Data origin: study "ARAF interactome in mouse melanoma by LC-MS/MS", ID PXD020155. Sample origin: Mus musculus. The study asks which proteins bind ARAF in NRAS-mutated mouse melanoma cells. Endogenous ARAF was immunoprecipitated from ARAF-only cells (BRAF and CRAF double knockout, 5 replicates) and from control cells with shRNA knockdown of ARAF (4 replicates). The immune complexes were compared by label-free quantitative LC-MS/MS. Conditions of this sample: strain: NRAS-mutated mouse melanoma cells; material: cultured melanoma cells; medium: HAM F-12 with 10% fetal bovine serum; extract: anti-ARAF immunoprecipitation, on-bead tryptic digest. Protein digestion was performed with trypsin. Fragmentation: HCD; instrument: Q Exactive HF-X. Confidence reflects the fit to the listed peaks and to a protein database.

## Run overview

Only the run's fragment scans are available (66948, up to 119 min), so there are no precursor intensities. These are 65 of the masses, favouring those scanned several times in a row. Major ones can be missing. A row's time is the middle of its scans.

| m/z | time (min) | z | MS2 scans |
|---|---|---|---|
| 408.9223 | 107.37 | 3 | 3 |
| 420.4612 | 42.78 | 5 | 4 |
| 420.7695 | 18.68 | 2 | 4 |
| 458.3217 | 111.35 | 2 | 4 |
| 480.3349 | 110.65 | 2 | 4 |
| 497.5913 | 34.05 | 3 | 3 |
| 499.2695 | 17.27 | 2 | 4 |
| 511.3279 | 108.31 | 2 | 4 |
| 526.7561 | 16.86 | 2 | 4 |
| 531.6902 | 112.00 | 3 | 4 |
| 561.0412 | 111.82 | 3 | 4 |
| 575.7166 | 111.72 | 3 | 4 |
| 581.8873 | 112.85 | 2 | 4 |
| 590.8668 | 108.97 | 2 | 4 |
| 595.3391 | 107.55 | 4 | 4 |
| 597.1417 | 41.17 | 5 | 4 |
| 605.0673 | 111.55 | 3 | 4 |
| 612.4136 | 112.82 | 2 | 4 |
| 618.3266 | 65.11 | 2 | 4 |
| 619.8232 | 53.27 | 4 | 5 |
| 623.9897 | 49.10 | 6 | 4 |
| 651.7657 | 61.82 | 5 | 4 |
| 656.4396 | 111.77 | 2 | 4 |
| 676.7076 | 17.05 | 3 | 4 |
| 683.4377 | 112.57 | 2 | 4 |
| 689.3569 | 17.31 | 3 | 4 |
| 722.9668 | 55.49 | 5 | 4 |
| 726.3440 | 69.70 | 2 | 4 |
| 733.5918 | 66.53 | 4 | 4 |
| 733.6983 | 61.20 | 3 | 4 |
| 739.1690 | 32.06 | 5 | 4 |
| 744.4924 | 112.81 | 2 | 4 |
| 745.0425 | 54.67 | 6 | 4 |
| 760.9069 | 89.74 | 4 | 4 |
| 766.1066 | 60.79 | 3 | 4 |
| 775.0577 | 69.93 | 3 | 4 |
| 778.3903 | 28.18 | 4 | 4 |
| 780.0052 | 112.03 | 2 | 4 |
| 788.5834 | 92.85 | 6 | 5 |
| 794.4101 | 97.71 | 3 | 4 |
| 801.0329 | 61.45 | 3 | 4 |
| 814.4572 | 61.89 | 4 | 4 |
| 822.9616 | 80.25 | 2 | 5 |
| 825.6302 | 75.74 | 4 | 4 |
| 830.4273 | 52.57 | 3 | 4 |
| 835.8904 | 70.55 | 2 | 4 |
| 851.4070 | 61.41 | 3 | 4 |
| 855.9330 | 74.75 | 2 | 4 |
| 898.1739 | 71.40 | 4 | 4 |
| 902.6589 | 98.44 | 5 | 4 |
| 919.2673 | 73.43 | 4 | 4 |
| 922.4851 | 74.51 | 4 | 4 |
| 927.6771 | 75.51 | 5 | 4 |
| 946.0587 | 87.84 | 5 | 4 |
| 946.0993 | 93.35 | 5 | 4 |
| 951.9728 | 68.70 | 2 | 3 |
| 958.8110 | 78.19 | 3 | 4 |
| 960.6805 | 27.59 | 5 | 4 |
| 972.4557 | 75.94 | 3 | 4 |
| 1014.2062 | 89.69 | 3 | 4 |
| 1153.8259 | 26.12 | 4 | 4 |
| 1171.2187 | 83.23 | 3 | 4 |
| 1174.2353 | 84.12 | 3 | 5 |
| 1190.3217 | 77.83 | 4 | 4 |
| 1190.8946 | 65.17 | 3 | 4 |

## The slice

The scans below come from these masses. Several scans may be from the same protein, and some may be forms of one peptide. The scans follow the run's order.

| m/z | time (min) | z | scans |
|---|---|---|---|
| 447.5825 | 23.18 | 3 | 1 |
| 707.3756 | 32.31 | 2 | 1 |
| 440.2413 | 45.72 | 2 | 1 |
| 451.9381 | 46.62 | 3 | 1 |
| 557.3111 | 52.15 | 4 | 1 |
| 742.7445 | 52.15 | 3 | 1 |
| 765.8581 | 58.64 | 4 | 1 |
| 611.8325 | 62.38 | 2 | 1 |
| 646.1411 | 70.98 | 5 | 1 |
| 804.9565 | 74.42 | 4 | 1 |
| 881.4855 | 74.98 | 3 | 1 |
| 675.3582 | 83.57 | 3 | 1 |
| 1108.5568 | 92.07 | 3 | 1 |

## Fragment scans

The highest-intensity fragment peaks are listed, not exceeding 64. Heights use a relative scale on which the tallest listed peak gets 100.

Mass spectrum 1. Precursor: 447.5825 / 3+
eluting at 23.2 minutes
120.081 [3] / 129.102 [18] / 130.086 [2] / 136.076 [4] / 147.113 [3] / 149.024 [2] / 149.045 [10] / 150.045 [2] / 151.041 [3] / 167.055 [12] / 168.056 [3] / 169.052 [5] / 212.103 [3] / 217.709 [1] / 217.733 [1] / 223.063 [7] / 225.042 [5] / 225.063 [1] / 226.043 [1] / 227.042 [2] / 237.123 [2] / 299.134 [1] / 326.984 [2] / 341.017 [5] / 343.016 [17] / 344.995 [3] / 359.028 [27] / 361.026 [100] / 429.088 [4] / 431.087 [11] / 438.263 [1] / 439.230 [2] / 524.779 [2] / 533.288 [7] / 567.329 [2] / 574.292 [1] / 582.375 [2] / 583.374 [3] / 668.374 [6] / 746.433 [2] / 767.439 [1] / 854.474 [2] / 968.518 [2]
Matched peaks: 147.11 (y1) | 567.33 (y4) | 668.37 (y5) | 767.44 (y6) | 854.47 (y7) | 968.52 (y8) | 533.29 (y9(2+)) | 129.10 (y1-H2O) | 130.09 (y1-NH3) | 524.78 (y9-NH3(2+)) | 120.08 (immonium F) | 136.08 (immonium Y)
Proposed sequence: FKPNSVTYRTK
Est. probability: 90%

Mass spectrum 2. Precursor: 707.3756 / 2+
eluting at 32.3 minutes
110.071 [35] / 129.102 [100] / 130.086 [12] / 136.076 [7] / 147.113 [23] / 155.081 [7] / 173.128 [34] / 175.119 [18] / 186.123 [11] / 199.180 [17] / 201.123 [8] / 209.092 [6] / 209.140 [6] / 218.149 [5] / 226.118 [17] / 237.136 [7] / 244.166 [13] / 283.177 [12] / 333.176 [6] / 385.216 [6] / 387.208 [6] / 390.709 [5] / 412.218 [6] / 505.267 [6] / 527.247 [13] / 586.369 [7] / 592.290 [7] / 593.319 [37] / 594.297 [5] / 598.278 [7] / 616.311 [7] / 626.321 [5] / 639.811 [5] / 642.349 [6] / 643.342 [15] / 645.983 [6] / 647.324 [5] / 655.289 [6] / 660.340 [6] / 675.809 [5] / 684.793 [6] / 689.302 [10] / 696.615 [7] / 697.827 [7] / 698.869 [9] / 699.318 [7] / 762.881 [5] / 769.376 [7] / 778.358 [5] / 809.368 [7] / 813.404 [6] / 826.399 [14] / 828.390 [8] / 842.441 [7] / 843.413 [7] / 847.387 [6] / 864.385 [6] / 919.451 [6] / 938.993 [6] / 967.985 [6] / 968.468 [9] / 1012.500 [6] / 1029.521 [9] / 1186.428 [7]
Matched peaks: 175.12 (y1) | 586.37 (y5) | 1029.52 (y9) | 593.32 (y10(2+)) | 385.22 (b3) | 828.39 (b7) | 1012.50 (b9) | 201.12 (a2) | 698.87 (precursor-NH3(2+))
Proposed sequence: LDRANEEIAQVR
Est. probability: 90%

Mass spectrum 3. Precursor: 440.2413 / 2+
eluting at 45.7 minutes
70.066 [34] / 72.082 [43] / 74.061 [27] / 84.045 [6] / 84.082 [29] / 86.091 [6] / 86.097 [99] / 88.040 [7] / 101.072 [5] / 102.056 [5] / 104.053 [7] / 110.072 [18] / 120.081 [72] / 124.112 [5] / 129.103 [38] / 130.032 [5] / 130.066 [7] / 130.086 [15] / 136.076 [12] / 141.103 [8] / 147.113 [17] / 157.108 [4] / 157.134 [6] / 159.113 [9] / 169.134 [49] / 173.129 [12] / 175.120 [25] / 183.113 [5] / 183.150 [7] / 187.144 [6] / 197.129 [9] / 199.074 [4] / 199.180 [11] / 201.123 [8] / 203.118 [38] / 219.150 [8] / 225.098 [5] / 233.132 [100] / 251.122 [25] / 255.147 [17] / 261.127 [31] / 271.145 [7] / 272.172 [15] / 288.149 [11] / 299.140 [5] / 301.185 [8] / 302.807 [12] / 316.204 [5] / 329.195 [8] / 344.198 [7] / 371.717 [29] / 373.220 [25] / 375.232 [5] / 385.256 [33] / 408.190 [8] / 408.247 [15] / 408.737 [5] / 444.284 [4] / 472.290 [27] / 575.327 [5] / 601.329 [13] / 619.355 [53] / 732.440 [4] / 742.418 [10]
Matched peaks: 175.12 (y1) | 272.17 (y2) | 373.22 (y3) | 472.29 (y4) | 619.36 (y5) | 732.44 (y6) | 261.13 (b2) | 408.19 (b3) | 157.11 (y1-H2O) | 255.15 (y2-NH3) | 197.13 (b2-CH4SO) | 344.20 (b3-CH4SO) | 233.13 (a2) | 173.13 (VT-CO internal) | 183.11 (VT-H2O internal) | 201.12 (VT internal) | 70.07 (immonium P) | 72.08 (immonium V) | 74.06 (immonium T) | 86.10 (immonium L/I) | 104.05 (immonium M) | 120.08 (immonium F)
Proposed sequence: M[Oxidation]LFVTPR
Est. probability: 99%

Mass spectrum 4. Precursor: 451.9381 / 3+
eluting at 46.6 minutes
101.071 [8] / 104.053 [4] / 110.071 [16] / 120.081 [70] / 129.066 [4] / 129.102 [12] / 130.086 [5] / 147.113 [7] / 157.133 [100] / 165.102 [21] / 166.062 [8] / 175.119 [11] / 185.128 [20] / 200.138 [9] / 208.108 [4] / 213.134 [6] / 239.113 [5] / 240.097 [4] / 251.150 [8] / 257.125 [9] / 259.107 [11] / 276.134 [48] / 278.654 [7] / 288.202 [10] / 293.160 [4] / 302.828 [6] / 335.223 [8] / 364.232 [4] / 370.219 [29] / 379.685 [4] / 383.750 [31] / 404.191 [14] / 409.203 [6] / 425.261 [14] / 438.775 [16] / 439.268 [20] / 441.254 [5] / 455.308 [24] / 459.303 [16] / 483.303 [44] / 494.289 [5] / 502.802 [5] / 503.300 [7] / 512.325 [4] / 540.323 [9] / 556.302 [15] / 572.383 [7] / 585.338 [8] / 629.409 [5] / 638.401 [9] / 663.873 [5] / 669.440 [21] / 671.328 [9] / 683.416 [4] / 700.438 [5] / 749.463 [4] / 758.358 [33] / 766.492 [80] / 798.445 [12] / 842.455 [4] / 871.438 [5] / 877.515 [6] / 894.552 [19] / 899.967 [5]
Matched peaks: 147.11 (y1) | 459.30 (y4) | 572.38 (y5) | 669.44 (y6) | 335.22 (y6(2+)) | 766.49 (y7) | 383.75 (y7(2+)) | 894.55 (y8) | 585.34 (y10(2+)) | 185.13 (b2) | 129.10 (y1-H2O) | 130.09 (y1-NH3) | 749.46 (y7-NH3) | 439.27 (y8-NH3(2+)) | 503.30 (y9-NH3(2+)) | 157.13 (a2) | 257.13 (QQ internal) | 276.13 (FQ internal) | 404.19 (FQQ internal) | 101.07 (immonium Q) | 120.08 (immonium F)
Proposed sequence: AIFQQPPLGVRK
Est. probability: 99%
Further peaks fit a co-eluting peptide: RVNILSDMHLR/3 at m/z 451.92, with 175.12 (y1) | 288.20 (y2) | 370.22 (b3) | 425.26 (y3) | 483.30 (b4) | 556.30 (y4) | 671.33 (y5) | 683.42 (b6) | 758.36 (y6) | 798.45 (b7) | 871.44 (y7)

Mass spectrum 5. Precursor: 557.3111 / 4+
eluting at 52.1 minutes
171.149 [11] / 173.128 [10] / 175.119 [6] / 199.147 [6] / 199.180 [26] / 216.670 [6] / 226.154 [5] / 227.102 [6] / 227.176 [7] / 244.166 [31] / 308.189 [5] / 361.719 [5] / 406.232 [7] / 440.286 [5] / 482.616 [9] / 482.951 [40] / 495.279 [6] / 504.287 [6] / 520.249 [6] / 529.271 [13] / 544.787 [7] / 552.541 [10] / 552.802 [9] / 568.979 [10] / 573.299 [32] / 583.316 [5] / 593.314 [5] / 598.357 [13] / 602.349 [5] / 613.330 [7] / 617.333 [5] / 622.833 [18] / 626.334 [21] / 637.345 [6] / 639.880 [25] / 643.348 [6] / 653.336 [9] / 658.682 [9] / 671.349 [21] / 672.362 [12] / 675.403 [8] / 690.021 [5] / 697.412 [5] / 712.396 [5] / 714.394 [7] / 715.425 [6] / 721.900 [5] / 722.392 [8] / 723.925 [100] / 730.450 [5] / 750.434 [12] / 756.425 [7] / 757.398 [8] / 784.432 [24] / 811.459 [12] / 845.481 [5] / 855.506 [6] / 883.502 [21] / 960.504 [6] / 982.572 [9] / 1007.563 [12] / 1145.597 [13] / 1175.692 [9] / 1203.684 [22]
Matched peaks: 730.45 (y6) | 845.48 (y7) | 960.50 (y8) | 544.79 (y10(2+)) | 1145.60 (y11) | 573.30 (y11(2+)) | 622.83 (y12(2+)) | 672.36 (y13(2+)) | 721.90 (y14(2+)) | 671.35 (b6) | 784.43 (b7) | 883.50 (b8) | 982.57 (b9) | 653.34 (b6-H2O) | 643.35 (a6) | 855.51 (a8) | 552.80 (precursor-H2O(4+))
Proposed sequence: IRAENSLVVVGGADDNLRISK
Est. probability: 90%

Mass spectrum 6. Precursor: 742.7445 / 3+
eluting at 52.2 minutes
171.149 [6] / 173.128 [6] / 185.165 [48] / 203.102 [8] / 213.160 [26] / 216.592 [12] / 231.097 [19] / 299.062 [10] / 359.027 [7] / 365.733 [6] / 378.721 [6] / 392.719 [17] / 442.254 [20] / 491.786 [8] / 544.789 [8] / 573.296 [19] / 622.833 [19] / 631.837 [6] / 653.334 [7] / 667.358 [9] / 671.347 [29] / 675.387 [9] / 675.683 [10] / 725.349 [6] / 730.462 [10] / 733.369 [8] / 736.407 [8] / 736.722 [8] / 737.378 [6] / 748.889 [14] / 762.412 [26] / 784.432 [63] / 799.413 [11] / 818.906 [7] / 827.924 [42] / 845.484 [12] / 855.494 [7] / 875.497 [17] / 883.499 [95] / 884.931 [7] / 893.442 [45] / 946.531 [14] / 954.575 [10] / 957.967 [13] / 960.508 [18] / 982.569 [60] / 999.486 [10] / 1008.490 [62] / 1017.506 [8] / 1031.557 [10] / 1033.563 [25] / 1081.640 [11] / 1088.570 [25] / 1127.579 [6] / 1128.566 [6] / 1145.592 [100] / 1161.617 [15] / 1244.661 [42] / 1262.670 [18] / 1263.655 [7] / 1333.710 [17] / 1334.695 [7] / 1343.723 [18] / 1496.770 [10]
Same neutral mass as scan 5, in a different charge state and at about the same time. Shared peaks include that scan's b9, y6, y7, y8, y10(2+), y11, y11(2+) and y12(2+).
Matched peaks: 730.46 (y6) | 365.73 (y6(2+)) | 845.48 (y7) | 960.51 (y8) | 1031.56 (y9) | 1088.57 (y10) | 544.79 (y10(2+)) | 1145.59 (y11) | 573.30 (y11(2+)) | 1244.66 (y12) | 622.83 (y12(2+)) | 1343.72 (y13) | 671.35 (b6) | 784.43 (b7) | 392.72 (b7(2+)) | 883.50 (b8) | 442.25 (b8(2+)) | 982.57 (b9) | 491.79 (b9(2+)) | 1081.64 (b10) | 1496.77 (b15) | 748.89 (b15(2+)) | 1127.58 (y11-H2O) | 1128.57 (y11-NH3) | 653.33 (b6-H2O) | 954.58 (a9)
Proposed sequence: IRAENSLVVVGGADDNLRISK
Est. probability: 99%
Further peaks fit a co-eluting peptide: LVTEMGTYATQSALSSSRPTK/3 at m/z 743.38, with 213.16 (b2) | 762.41 (y7) | 875.50 (y8) | 946.53 (y9) | 1033.56 (y10) | 1161.62 (y11) | 1262.67 (y12) | 1333.71 (y13)

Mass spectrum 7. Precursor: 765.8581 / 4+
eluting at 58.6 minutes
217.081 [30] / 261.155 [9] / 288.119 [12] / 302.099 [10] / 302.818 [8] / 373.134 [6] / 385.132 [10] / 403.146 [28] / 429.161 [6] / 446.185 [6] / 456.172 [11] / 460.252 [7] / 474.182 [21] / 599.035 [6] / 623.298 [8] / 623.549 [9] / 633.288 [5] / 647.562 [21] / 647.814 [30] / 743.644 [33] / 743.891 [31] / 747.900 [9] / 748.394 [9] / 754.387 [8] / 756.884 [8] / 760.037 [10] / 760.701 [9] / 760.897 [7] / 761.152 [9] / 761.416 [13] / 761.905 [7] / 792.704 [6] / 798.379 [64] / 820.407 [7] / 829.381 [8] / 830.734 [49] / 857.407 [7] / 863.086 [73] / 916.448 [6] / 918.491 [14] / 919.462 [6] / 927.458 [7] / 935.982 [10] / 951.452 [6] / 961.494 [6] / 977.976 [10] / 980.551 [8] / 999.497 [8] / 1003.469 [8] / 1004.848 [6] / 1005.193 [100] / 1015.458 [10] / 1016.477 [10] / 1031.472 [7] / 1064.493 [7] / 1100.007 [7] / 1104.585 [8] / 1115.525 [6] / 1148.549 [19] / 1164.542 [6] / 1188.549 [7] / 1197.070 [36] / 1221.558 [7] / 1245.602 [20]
Matched peaks: 261.16 (y2) | 460.25 (y4) | 820.41 (y14(2+)) | 977.98 (y16(2+)) | 1100.01 (y18(2+)) | 1148.55 (y19(2+)) | 1197.07 (y20(2+)) | 798.38 (y20(3+)) | 1245.60 (y21(2+)) | 830.73 (y21(3+)) | 863.09 (y22(3+)) | 217.08 (b2) | 288.12 (b3) | 403.15 (b4) | 474.18 (b5) | 1188.55 (y20-NH3(2+)) | 385.13 (b4-H2O) | 456.17 (b5-H2O) | 302.10 (DAD internal) | 373.13 (DADA internal) | 633.29 (PPPPED internal)
Proposed sequence: TDADAPPPPEDWEEHVNRTGWTVAQNK
Est. probability: 90%

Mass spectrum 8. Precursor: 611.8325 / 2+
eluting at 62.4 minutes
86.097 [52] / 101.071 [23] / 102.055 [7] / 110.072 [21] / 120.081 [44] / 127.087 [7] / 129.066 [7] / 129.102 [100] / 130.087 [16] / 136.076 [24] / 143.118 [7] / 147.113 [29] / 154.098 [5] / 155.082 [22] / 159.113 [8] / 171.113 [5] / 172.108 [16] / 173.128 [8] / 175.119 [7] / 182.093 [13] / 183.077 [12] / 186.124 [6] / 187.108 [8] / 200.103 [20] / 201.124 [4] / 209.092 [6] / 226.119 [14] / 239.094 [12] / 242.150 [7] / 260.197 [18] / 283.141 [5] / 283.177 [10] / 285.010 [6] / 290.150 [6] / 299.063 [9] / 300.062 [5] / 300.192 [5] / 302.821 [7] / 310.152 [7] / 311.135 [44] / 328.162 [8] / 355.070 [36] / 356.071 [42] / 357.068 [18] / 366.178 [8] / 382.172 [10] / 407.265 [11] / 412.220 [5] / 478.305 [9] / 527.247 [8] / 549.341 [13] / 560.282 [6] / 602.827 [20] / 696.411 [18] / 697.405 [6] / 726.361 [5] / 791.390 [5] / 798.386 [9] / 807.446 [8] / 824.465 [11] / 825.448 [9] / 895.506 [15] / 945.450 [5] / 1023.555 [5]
Matched peaks: 147.11 (y1) | 260.20 (y2) | 407.27 (y3) | 478.31 (y4) | 549.34 (y5) | 696.41 (y6) | 824.47 (y7) | 895.51 (y8) | 1023.56 (y9) | 200.10 (b2) | 328.16 (b3) | 129.10 (y1-H2O) | 130.09 (y1-NH3) | 807.45 (y7-NH3) | 182.09 (b2-H2O) | 183.08 (b2-NH3) | 310.15 (b3-H2O) | 311.14 (b3-NH3) | 382.17 (b4-NH3) | 798.39 (b8-H2O) | 945.45 (b9-H2O) | 101.07 (a1) | 172.11 (a2) | 602.83 (precursor-H2O(2+)) | 290.15 (FAA internal) | 86.10 (immonium L/I) | 120.08 (immonium F)
Proposed sequence: QAQAQFAAFLK
Est. probability: 99%

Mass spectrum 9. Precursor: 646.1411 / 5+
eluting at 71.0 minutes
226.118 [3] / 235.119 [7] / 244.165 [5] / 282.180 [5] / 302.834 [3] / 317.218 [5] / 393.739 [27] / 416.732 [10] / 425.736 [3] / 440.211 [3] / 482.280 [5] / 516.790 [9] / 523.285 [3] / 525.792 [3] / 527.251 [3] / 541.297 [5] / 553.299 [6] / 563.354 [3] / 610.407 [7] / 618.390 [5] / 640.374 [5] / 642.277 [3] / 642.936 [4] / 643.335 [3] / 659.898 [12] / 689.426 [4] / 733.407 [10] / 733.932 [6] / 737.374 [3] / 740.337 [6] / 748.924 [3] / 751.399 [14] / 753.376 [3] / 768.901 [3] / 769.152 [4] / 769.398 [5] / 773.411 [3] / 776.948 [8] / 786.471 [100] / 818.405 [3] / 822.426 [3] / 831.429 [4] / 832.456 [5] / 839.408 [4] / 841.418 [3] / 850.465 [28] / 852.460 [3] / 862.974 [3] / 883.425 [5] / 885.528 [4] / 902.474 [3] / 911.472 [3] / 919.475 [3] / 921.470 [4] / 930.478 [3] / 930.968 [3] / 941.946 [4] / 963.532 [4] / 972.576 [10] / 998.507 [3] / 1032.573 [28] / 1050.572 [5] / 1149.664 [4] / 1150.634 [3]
Matched peaks: 317.22 (y3) | 563.35 (y5) | 282.18 (y5(2+)) | 659.90 (y12(2+)) | 776.95 (y14(2+)) | 235.12 (b2) | 740.34 (b7) | 839.41 (b8) | 972.58 (y9-H2O)
Proposed sequence: HPGSFDVVHVKDANGNSFATRLSNIFVIGK
Est. probability: 60%

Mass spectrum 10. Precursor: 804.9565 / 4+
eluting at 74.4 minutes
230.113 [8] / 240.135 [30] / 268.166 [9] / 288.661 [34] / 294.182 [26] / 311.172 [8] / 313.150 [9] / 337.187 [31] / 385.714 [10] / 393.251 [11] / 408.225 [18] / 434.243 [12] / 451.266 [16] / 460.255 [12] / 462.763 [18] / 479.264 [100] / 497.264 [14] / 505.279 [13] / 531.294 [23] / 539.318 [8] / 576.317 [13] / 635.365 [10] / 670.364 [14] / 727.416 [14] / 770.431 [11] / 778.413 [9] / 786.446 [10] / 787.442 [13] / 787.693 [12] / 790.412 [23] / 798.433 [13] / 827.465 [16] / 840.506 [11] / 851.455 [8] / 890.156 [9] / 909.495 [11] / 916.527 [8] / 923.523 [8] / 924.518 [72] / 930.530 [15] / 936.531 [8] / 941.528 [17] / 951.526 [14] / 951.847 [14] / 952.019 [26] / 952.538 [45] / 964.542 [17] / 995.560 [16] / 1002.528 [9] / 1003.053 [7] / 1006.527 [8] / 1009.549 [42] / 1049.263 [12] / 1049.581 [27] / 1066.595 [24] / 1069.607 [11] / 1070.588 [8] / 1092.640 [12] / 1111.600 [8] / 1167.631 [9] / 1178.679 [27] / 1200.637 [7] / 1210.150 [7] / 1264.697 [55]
Matched peaks: -
Proposed sequence: no reliable match

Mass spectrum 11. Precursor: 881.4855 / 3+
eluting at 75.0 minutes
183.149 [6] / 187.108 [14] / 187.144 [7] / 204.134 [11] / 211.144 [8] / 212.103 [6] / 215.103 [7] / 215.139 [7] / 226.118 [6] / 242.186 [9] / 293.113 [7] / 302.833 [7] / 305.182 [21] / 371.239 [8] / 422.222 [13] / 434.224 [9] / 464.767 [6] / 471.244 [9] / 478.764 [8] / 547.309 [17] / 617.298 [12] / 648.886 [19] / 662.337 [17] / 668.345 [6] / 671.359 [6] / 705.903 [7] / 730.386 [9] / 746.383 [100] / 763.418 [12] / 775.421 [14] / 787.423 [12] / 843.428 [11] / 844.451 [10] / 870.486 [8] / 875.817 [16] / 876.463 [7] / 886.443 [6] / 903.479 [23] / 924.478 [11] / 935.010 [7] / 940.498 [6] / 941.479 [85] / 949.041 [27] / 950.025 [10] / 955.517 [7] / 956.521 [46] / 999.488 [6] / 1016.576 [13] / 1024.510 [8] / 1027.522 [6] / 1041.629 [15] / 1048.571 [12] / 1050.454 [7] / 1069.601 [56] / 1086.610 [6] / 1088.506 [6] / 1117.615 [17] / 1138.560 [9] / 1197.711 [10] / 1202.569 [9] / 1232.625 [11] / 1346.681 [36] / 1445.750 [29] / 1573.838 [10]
Matched peaks: 204.13 (y2) | 305.18 (y3) | 434.22 (y4) | 547.31 (y5) | 662.34 (y6) | 775.42 (y7) | 903.48 (y8) | 1117.62 (y10) | 1232.63 (y11) | 1346.68 (y12) | 1445.75 (y13) | 1573.84 (y14) | 787.42 (y14(2+)) | 949.04 (y17(2+)) | 215.14 (b2) | 371.24 (b3) | 746.38 (b6) | 843.43 (b7) | 422.22 (b7(2+)) | 956.52 (b8) | 478.76 (b8(2+)) | 1069.60 (b9) | 1197.71 (b10) | 648.89 (b11(2+)) | 705.90 (b12(2+)) | 763.42 (b13(2+)) | 870.49 (b15(2+)) | 1048.57 (b18(2+)) | 187.11 (y2-NH3) | 886.44 (y8-NH3) | 187.14 (a2) | 875.82 (precursor-NH3(3+)) | 183.15 (PL-CO internal) | 211.14 (PL internal) | 242.19 (IK internal) | 471.24 (IDLE internal)
Proposed sequence: TIRYPDPLIKVNDTIQIDLETGK
Est. probability: 99%

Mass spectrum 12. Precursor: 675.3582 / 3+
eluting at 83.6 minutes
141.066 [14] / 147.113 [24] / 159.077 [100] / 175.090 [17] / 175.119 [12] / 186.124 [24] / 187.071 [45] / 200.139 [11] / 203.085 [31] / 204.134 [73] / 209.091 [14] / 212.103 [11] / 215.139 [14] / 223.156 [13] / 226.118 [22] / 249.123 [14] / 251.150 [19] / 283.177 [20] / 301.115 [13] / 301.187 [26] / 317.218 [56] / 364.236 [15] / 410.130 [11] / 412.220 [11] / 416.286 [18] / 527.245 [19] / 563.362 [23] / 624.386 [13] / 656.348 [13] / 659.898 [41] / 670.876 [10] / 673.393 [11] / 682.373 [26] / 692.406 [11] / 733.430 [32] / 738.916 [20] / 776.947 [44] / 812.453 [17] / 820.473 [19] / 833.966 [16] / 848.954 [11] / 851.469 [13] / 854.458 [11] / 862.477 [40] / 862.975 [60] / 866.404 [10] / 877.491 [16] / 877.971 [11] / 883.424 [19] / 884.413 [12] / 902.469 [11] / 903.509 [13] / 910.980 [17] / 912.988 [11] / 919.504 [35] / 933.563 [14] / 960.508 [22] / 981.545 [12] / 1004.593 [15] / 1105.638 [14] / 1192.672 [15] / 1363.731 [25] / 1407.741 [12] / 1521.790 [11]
Matched peaks: 147.11 (y1) | 204.13 (y2) | 317.22 (y3) | 416.29 (y4) | 563.36 (y5) | 659.90 (y12(2+)) | 733.43 (y13(2+)) | 776.95 (y14(2+)) | 833.97 (y15(2+)) | 862.48 (y16(2+)) | 919.50 (y17(2+)) | 187.07 (b2) | 301.12 (b3) | 910.98 (b17(2+)) | 186.12 (y2-H2O) | 159.08 (a2) | 862.98 (y16(2+)+i)
Proposed sequence: DANGNSFATRLSNIFVIGK
Est. probability: 99%
Further peaks fit a co-eluting peptide: MAVTFIGNSTAIQELFKR/3 at m/z 676.03, with 175.12 (y1) | 203.09 (b2) | 692.41 (y5) | 820.47 (y6) | 1004.59 (y8) | 1105.64 (y9) | 1192.67 (y10) | 1363.73 (y12)

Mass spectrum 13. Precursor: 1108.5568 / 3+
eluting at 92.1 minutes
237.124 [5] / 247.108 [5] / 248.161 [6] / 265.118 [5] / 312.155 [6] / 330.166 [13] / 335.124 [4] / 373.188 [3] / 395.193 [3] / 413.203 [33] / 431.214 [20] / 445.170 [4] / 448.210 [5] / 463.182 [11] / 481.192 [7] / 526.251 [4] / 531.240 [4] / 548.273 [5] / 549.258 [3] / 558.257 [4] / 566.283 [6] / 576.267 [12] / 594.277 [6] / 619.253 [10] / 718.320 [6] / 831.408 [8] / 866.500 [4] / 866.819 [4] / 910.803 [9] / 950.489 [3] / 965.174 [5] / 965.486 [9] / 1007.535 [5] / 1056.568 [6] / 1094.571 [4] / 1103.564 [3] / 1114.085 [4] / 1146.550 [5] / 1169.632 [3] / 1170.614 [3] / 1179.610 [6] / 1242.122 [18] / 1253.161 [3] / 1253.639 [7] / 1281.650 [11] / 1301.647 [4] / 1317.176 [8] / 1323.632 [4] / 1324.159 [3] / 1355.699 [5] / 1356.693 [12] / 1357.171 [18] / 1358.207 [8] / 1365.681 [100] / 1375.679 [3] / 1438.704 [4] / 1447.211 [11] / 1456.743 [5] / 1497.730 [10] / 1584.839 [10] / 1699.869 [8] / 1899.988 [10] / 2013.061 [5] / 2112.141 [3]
Matched peaks: 248.16 (y2) | 526.25 (y4) | 1169.63 (y9) | 1355.70 (y11) | 1456.74 (y12) | 1584.84 (y13) | 1699.87 (y14) | 1899.99 (y16) | 950.49 (y16(2+)) | 2013.06 (y17) | 2112.14 (y18) | 1056.57 (y18(2+)) | 1114.09 (y19(2+)) | 1179.61 (y20(2+)) | 1281.65 (y22(2+)) | 1317.18 (y23(2+)) | 1365.68 (y24(2+)) | 1447.21 (y25(2+)) | 1497.73 (y26(2+)) | 330.17 (b3) | 431.21 (b4) | 594.28 (b5) | 1170.61 (y20-H2O(2+)) | 1356.69 (y24-H2O(2+)) | 1357.17 (y24-NH3(2+)) | 1438.70 (y25-NH3(2+)) | 312.16 (b3-H2O) | 413.20 (b4-H2O) | 576.27 (b5-H2O) | 566.28 (a5) | 237.12 (TY-CO internal) | 247.11 (TY-H2O internal) | 265.12 (TY internal) | 373.19 (PAGF internal) | 619.25 (PAGFMD internal)
Proposed sequence: TDITYPAGFMDVISIDKTGENFRLIYDTK
Est. probability: 99%

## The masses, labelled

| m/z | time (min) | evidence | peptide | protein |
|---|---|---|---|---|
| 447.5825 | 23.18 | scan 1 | FKPNSVTYRTK | Dhx30 |
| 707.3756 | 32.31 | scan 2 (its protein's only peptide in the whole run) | LDRANEEIAQVR | Tacc1 (rests on one peptide) |
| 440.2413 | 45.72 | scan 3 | M[Oxidation]LFVTPR | Kansl3 |
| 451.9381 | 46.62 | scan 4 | AIFQQPPLGVRK | Dhx30 |
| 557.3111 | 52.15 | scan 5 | IRAENSLVVVGGADDNLRISK | Kansl3 |
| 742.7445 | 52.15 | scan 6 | IRAENSLVVVGGADDNLRISK | Kansl3 |
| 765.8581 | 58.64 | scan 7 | TDADAPPPPEDWEEHVNRTGWTVAQNK | Kansl3 |
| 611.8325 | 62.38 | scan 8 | QAQAQFAAFLK | Kansl3 |
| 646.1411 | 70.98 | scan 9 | HPGSFDVVHVKDANGNSFATRLSNIFVIGK (uncertain) | Rps4x, if the peptide is right |
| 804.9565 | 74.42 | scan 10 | unknown | - |
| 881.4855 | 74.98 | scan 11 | TIRYPDPLIKVNDTIQIDLETGK | Rps4x |
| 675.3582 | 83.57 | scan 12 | DANGNSFATRLSNIFVIGK | Rps4x |
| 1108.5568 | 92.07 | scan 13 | TDITYPAGFMDVISIDKTGENFRLIYDTK | Rps4x |

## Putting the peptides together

- Scans 1 and 4: 2 peptides of ATP-dependent RNA helicase DHX30 (Dhx30, Q99PU8). These scans cover residues 738-749 and 1064-1074 of its 1217 residues.
- Scans 3, 5, 6, 7 and 8: 4 peptides of KAT8 regulatory NSL complex subunit 3 (Kansl3, A2RSY1). These scans cover residues 59-65, 112-138, 423-443 and 578-588 of its 903 residues.
- Scans 11, 12 and 13: 3 peptides of Small ribosomal subunit protein eS4 (Rps4x, P62702). These scans cover residues 78-106, 146-168 and 212-230 of its 263 residues. Scan 9 may belong here too.